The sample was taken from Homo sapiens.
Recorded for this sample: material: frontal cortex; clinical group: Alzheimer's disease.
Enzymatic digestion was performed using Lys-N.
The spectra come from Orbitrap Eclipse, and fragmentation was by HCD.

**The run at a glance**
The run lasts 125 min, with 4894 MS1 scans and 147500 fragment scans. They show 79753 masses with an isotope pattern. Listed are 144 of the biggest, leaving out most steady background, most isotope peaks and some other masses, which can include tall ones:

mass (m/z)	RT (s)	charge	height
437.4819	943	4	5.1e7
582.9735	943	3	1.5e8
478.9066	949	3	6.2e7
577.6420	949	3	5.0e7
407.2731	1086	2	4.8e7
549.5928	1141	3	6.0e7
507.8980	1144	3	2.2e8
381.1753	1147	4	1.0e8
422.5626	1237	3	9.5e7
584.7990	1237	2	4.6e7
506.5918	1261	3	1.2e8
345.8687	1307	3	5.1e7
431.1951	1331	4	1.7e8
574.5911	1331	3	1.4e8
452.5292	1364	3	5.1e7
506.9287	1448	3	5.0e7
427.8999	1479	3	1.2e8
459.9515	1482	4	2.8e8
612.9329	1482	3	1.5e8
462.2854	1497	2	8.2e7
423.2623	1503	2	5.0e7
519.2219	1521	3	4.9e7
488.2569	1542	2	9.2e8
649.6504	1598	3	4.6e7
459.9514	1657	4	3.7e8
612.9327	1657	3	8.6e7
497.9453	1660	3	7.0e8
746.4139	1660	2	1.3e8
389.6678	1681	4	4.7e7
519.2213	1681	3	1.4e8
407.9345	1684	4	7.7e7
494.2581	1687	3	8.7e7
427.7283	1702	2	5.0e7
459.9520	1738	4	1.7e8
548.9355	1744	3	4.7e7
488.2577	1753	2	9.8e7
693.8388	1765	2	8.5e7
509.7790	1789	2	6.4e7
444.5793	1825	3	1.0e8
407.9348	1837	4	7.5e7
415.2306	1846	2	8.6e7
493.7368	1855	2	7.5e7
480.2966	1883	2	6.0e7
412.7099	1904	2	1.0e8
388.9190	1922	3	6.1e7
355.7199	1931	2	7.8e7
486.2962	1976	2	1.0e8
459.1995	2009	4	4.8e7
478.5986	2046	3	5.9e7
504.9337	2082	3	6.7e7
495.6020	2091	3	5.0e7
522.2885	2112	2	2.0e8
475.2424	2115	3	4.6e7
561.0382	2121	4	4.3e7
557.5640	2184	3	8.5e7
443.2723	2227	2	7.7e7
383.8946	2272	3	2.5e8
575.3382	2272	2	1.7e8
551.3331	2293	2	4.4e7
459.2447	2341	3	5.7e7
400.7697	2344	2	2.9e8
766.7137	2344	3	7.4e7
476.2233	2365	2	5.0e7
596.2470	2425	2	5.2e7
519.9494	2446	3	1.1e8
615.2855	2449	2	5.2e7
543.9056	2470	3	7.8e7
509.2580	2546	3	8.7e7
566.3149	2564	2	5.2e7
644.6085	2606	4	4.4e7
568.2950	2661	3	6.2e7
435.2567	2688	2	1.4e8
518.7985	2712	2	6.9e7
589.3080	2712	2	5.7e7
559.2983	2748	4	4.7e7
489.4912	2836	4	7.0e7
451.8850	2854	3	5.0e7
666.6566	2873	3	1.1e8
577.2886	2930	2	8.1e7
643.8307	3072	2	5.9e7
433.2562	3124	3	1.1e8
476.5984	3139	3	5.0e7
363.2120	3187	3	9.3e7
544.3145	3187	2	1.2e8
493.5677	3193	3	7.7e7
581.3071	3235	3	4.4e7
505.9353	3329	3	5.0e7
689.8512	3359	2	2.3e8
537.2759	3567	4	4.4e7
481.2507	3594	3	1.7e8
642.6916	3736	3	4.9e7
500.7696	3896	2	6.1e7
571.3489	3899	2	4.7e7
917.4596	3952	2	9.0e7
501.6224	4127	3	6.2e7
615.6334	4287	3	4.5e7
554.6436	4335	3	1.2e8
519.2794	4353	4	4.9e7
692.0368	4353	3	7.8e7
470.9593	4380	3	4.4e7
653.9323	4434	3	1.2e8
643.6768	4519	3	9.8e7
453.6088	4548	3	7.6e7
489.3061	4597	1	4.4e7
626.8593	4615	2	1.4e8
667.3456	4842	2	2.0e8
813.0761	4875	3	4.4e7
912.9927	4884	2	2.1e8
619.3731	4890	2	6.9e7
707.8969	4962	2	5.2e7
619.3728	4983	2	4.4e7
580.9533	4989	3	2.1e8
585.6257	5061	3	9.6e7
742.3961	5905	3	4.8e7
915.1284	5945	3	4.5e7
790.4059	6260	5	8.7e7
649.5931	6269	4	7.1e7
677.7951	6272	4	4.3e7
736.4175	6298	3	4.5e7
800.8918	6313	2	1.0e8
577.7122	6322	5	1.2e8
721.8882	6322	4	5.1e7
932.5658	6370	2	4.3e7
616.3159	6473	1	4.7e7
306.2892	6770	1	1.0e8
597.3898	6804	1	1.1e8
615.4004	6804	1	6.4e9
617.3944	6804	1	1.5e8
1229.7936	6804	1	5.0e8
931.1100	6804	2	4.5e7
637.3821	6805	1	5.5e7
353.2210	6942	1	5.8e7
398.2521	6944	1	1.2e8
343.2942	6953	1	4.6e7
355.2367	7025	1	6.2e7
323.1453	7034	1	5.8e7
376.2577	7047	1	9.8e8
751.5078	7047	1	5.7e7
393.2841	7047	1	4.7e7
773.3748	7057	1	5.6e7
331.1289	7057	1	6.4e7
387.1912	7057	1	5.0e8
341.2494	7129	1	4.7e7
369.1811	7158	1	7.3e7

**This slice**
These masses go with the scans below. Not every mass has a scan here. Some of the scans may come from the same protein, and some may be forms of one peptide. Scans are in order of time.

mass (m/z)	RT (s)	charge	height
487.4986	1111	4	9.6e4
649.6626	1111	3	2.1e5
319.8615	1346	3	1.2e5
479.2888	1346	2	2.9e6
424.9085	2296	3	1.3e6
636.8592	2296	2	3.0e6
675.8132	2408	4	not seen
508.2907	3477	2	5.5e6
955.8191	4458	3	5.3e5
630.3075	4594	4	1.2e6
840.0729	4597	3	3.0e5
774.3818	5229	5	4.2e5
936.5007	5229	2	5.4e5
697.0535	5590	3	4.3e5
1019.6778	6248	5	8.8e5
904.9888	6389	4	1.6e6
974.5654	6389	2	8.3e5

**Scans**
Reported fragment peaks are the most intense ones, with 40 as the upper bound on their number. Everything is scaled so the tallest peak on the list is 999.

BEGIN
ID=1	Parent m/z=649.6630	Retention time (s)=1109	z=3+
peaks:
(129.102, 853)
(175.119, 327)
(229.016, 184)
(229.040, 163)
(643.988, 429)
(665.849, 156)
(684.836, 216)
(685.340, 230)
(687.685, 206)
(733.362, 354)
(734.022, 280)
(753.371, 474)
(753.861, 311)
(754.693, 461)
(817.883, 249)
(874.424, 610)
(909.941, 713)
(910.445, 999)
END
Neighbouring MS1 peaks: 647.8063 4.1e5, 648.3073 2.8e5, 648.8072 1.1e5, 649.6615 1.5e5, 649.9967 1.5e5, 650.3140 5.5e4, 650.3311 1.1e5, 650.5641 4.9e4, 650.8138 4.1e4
Assignments:
  910.445 y15++ iso1
  909.941 y15++
  874.424 y14++
  753.371 y12++
  643.988 prec-NH3+++
  175.119 y1
  817.883 y13++
  685.340 y11++ iso1
  684.836 y11++
Shortlist: {"KALEHHRSEIQAEQDR": 0.90}
Source protein: MICOS complex subunit MIC60 (IMMT, Q16891)

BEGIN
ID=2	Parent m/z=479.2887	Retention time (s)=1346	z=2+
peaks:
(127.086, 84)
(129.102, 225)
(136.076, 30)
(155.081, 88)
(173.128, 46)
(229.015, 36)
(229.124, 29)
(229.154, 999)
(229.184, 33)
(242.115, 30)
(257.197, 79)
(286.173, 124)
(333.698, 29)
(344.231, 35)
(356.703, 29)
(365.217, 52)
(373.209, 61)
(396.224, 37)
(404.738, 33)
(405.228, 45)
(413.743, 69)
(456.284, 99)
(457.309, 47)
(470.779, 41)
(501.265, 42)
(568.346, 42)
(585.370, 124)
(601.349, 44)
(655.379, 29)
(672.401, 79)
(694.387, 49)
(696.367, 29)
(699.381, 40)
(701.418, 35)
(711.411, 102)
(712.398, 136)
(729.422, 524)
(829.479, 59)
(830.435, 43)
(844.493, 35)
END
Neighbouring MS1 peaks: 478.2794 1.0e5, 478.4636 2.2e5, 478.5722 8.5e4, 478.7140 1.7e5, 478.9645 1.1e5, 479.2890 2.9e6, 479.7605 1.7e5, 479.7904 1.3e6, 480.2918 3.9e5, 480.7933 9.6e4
Assignments:
  229.154 y2
  729.422 b7
  712.398 b7-NH3
  585.370 b5
  286.173 y3
  711.411 b7-H2O
  155.081 int(GP)
  127.086 int(GP-CO)
  257.197 b2
  672.401 b6
  413.743 b8++
  373.209 y4
  829.479 y8
  365.217 b7++
  457.309 b4
  405.228 b8-NH3++
  568.346 b5-NH3
  501.265 y5
  470.779 prec-NH3++
  344.231 b3
  404.738 b8-H2O++
  242.115 int(SGP)
  356.703 b7-NH3++
  655.379 b6-NH3
Shortlist: {"KKSIQSGPL": 0.99}
Source protein: MICOS complex subunit MIC60 (IMMT, Q16891)

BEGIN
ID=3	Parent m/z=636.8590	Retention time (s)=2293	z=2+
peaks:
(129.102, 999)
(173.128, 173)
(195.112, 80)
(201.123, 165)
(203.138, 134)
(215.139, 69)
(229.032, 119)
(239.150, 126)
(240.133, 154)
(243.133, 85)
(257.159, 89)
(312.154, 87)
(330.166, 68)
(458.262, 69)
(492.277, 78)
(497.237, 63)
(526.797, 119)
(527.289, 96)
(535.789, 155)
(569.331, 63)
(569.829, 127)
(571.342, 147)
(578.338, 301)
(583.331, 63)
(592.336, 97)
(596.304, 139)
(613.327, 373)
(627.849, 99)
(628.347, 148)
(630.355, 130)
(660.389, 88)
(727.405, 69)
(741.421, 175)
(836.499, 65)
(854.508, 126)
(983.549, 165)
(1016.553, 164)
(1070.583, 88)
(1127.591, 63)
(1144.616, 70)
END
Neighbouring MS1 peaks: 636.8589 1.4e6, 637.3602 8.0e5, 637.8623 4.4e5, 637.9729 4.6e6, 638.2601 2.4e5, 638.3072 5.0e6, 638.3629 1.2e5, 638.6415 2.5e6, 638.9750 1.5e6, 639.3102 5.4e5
Assignments:
  613.327 b5
  741.421 b6
  173.128 int(SL-CO)
  983.549 b8
  201.123 int(SL)
  1016.553 y9
  535.789 b9++
  240.133 b2-NH3
  628.347 prec-NH3++
  596.304 b5-NH3
  203.138 y2
  854.508 b7
  239.150 b2-H2O
  627.849 prec-H2O++
  592.336 b10++
  257.159 b2
  660.389 y6
  1070.583 b9
  312.154 int(IES-H2O)
  243.133 int(IE)
  492.277 b8++
  1144.616 y10
  215.139 int(IE-CO)
  458.262 int(KIES)
  330.166 int(IES)
  836.499 b7-H2O
  1127.591 y10-NH3
  497.237 b4-NH3
  583.331 b10-H2O++
Shortlist: {"KQEQVKIESLA": 0.99}
Source protein: MICOS complex subunit MIC60 (IMMT, Q16891)

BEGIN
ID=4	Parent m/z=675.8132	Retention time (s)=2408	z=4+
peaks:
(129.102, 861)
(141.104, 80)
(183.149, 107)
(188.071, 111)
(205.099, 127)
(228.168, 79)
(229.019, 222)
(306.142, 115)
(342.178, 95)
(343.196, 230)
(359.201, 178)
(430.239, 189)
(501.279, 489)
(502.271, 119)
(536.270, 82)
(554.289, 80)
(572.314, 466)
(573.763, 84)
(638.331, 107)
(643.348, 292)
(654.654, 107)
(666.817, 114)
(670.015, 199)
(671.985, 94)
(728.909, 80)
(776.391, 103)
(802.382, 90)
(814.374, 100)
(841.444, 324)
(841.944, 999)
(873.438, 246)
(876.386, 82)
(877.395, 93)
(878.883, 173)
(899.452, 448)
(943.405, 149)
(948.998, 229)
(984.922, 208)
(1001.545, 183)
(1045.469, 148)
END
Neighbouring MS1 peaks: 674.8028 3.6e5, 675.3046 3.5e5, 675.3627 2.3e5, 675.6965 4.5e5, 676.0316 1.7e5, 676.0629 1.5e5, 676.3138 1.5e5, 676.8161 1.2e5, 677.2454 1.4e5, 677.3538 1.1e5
Assignments:
  501.279 y5
  572.314 y6
  643.348 y7
  984.922 b19-H2O++
  430.239 y4
  359.201 y3
  878.883 b17++
  943.405 b18++
  814.374 b16++
  342.178 y3-NH3
Shortlist: {"KAFYGSEEDEAKGAGSEETAAAAAPSR": 0.90}
Source protein: AP-3 complex subunit beta-2 (AP3B2, Q13367)

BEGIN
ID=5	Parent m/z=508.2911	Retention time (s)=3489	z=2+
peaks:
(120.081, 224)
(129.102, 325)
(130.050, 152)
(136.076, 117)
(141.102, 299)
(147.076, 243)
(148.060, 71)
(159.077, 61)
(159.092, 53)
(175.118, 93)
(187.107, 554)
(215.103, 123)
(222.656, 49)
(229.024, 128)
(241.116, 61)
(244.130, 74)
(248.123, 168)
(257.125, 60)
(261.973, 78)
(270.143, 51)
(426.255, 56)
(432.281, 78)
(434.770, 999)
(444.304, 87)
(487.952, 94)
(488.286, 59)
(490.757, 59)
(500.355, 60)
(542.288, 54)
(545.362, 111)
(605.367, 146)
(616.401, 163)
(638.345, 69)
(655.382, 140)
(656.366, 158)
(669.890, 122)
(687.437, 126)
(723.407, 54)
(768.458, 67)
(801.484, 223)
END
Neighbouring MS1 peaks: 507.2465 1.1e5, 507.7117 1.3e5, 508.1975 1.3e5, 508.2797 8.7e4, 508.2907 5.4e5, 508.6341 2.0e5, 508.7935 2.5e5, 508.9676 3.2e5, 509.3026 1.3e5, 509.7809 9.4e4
Assignments:
  147.076 y1
  248.123 y2
  656.366 y6-NH3
  130.050 y1-NH3
  655.382 b6
  244.130 b2
  638.345 b6-NH3
  768.458 b7
  426.255 b8-H2O++
  542.288 y5-H2O
Shortlist: {"KDVIQALTQ": 0.90}
Source protein: AP-3 complex subunit beta-2 (AP3B2, Q13367)

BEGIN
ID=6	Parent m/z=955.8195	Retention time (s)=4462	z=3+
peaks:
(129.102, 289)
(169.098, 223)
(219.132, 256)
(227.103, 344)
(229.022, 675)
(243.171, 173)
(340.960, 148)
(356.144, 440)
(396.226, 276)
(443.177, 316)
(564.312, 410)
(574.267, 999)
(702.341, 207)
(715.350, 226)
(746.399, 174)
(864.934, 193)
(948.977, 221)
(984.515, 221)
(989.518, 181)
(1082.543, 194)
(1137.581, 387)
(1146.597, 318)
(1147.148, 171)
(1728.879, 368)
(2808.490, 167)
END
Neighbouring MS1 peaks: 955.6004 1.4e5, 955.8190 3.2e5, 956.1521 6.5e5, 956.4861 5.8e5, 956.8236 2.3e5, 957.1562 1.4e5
Assignments:
  574.267 y5
  356.144 int(PEE)
  564.312 int(PAPAVQ)
  1137.581 y11
  1728.879 b18
  227.103 int(PE)
  1146.597 b24++
  443.177 int(PEES)
  396.226 int(PAVQ)
  219.132 y2
  715.350 b15++
  169.098 int(PA)
  948.977 b20++
  984.515 b10
  702.341 y6
  864.934 b18++
Shortlist: {"KQKGDTPASATAGDTLSVPAPAVQPEESL": 0.90}
Source protein: a variant or close relative of MICOS complex subunit MIC60 (IMMT, Q16891)

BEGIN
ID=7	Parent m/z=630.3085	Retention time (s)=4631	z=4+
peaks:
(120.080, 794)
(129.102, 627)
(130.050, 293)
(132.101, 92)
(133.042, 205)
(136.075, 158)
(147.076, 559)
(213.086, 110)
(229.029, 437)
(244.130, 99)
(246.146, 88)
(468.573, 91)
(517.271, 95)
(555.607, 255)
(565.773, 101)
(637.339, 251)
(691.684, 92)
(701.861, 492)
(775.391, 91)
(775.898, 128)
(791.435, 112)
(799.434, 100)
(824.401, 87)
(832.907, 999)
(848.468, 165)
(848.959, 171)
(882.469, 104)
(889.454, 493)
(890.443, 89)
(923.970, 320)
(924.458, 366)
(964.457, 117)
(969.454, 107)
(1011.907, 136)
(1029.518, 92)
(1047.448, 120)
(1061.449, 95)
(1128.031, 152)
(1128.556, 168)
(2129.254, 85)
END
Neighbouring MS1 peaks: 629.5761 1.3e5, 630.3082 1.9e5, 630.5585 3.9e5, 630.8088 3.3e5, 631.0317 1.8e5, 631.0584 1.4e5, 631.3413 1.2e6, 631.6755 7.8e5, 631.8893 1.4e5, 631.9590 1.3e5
Assignments:
  832.907 b15++
  120.080 imm. F
  147.076 y1
  889.454 b16++
  701.861 b13++
  130.050 y1-NH3
  555.607 b15+++
  637.339 b12++
  133.042 imm. C(cam)
  136.075 imm. Y
  1128.031 b20-H2O++
  775.898 b14++ iso1
  517.271 b14+++
  775.391 b14++
  246.146 y2
  824.401 b15-NH3++
Shortlist: {"KRGGQALRDAGYEFDIC(+57.02)FTSVQ": 0.90}
Source protein: Phosphoglycerate mutase 1 (PGAM1, P18669)

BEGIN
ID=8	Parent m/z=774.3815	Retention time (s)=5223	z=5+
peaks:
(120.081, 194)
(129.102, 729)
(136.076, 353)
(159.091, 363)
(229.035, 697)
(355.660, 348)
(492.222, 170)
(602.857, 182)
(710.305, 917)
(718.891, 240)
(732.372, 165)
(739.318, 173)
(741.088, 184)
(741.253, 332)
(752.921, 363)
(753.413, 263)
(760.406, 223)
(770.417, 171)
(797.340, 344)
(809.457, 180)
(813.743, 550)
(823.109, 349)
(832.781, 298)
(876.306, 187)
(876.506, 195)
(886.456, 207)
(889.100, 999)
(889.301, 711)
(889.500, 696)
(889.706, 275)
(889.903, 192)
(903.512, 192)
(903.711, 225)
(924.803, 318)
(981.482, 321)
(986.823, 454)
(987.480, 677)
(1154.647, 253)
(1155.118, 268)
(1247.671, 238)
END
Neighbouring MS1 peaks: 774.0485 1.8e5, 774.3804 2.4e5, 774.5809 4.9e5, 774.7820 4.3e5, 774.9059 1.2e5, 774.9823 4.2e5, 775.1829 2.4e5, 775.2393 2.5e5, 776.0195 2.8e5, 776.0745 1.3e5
Assignments:
  710.305 y7
  986.823 b25+++
  159.091 imm. W
  752.921 b13++
  136.076 imm. Y
  355.660 y7++
  797.340 y8
  924.803 b23+++
  1247.671 b21++
  886.456 b22+++
  120.081 imm. F
  602.857 b11++
  809.457 b14++
  492.222 int(PAGHE)
Shortlist: {"KLVLIRHGESAWNLENRFSGWYDADLSPAGHEEA": 0.90}
Source protein: Phosphoglycerate mutase 1 (PGAM1, P18669)

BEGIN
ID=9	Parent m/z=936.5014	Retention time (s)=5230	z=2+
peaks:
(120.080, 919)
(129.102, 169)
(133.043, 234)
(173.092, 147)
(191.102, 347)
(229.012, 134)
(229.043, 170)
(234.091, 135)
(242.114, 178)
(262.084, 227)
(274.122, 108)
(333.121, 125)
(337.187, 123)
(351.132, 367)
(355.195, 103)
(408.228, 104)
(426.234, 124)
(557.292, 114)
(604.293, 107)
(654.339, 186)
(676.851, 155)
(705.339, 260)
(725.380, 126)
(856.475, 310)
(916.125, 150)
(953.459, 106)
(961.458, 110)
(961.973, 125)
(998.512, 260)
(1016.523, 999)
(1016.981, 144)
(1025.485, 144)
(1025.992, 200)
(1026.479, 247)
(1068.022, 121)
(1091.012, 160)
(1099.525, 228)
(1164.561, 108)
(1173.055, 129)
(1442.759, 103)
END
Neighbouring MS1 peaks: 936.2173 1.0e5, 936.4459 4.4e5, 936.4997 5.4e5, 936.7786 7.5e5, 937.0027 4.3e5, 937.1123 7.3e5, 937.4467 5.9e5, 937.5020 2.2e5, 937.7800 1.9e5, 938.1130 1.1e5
Assignments:
  1016.523 b10
  856.475 y9
  998.512 b10-H2O
  705.339 b7
  676.851 b14-H2O++
  426.234 int(PLGSA)
  557.292 b11++
  604.293 b6
  355.195 int(PLGS)
Shortlist: {"KTSSAETPTIPLGSAVEAI": 0.60}
Source protein: MICOS complex subunit MIC60 (IMMT, Q16891), if the peptide is right

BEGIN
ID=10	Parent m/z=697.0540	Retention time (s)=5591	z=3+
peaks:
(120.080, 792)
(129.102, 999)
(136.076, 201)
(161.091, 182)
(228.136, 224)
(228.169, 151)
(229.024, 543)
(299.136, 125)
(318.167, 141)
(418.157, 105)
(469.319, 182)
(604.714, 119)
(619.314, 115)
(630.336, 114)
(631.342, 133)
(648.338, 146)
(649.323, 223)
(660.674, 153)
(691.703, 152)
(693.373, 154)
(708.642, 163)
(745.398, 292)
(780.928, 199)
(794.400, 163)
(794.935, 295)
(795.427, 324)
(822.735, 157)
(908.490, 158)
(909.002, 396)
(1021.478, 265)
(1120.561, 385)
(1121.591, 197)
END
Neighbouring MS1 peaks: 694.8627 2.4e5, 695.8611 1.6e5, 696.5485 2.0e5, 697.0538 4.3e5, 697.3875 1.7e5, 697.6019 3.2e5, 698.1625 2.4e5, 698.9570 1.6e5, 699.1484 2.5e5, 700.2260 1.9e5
Assignments:
  120.080 imm. F
  1120.561 b10
  794.935 b14++
  745.398 b13++
  1021.478 b9
  161.091 y2
  908.490 b16++
Shortlist: {"KSFTAEEDIVKLQVINLAA": 0.90}
Source protein: AP-3 complex subunit beta-2 (AP3B2, Q13367)

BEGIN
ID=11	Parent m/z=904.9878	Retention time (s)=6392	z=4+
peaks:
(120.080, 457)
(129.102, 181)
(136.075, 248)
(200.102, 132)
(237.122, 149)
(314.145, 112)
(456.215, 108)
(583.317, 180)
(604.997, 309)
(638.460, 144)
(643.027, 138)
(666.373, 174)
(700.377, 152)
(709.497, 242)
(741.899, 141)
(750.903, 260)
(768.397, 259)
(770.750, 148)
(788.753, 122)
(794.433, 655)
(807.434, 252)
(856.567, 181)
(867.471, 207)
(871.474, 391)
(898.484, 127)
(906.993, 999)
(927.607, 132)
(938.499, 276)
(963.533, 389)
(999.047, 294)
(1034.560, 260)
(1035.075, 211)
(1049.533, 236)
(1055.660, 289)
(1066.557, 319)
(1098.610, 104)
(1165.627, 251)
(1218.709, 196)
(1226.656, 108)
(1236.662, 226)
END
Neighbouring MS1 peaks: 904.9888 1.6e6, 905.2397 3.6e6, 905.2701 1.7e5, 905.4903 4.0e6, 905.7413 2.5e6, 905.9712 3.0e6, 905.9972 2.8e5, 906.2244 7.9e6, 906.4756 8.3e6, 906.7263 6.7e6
Assignments:
  906.993 b17++
  794.433 b23+++
  871.474 b16++
  963.533 b18++
  1066.557 y10
  604.997 b17+++
  999.047 b19++
  938.499 y9
  750.903 b14++
  1034.560 b20++
  768.397 y7
  807.434 b15++
  1165.627 y11
  1049.533 y10-NH3
  1236.662 y12
  867.471 y8
  583.317 y5
  666.373 b19+++
  700.377 b13++
  770.750 b22+++
  741.899 b14-H2O++
  200.102 int(QA)
  898.484 b17-NH3++
  314.145 int(AQN)
  1226.656 b24++
  1098.610 b21++
Shortlist: {"KSLEDALRQTASVTLQAIAAQNAAVQAVNAHSNIL": 0.99}
Source protein: MICOS complex subunit MIC60 (IMMT, Q16891)
Looks chimeric with: KALVLIAFAQYLQQC(+57.02)PFEDHVKLVNEVTEFA [z=4] - y2 237.122, b6 638.460, b7 709.497, b8 856.567, b10 1055.660

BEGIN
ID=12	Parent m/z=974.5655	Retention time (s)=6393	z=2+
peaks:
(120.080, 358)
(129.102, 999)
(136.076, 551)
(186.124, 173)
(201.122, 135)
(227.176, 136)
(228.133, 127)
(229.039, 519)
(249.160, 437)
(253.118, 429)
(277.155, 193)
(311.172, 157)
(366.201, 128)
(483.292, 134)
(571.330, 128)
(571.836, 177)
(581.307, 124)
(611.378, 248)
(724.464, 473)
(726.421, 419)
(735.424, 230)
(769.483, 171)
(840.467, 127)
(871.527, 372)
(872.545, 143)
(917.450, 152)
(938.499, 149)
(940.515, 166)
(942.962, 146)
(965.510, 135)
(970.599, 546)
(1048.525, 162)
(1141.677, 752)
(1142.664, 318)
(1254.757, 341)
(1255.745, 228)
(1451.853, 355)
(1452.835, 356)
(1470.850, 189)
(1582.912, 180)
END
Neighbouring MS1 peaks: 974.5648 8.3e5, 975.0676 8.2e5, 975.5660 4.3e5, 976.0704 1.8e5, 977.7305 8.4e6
Assignments:
  1141.677 b13
  136.076 imm. Y
  970.599 b10
  724.464 b8
  253.118 y2
  726.421 b17-H2O++
  871.527 b9
  120.080 imm. F
  1452.835 b17-NH3
  1451.853 b17-H2O
  1254.757 b14
  611.378 b7
  735.424 b17++
  1582.912 b18
  571.836 b13++ iso1
  366.201 y3
  571.330 b13++
  228.133 int(GGI)
Shortlist: {"KIAGAGLLFVGGGIGGTILYA": 0.90}
Source protein: MICOS complex subunit MIC60 (IMMT, Q16891)

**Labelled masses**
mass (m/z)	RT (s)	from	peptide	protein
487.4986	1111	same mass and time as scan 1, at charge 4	KALEHHRSEIQAEQDR	IMMT
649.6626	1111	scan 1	KALEHHRSEIQAEQDR	IMMT
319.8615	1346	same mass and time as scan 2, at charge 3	KKSIQSGPL	IMMT
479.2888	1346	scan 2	KKSIQSGPL	IMMT
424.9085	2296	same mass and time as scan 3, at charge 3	KQEQVKIESLA	IMMT
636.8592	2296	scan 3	KQEQVKIESLA	IMMT
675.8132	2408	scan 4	KAFYGSEEDEAKGAGSEETAAAAAPSR	AP3B2
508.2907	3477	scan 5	KDVIQALTQ	AP3B2
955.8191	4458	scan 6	KQKGDTPASATAGDTLSVPAPAVQPEESL	a variant or close relative of IMMT
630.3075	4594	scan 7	KRGGQALRDAGYEFDIC(+57.02)FTSVQ	PGAM1
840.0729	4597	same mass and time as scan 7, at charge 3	KRGGQALRDAGYEFDIC(+57.02)FTSVQ	PGAM1
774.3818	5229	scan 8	KLVLIRHGESAWNLENRFSGWYDADLSPAGHEEA	PGAM1
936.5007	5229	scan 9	KTSSAETPTIPLGSAVEAI (uncertain)	IMMT, if the peptide is right
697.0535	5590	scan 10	KSFTAEEDIVKLQVINLAA	AP3B2
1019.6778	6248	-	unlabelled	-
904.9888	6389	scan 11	KSLEDALRQTASVTLQAIAAQNAAVQAVNAHSNIL	IMMT
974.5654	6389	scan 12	KIAGAGLLFVGGGIGGTILYA	IMMT

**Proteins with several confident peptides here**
- Scans 1, 2, 3, 6, 11 and 12: 6 peptides of MICOS complex subunit MIC60 (IMMT, Q16891) or of its close relatives. Scan 9 may belong here too.
- Scans 4, 5 and 10: 3 peptides of AP-3 complex subunit beta-2 (AP3B2, Q13367). These scans cover residues 267-293, 528-546 and 1074-1082 of its 1082 residues.
- Scans 7 and 8: 2 peptides of Phosphoglycerate mutase 1 (PGAM1, P18669). These scans cover residues 5-60 of its 254 residues.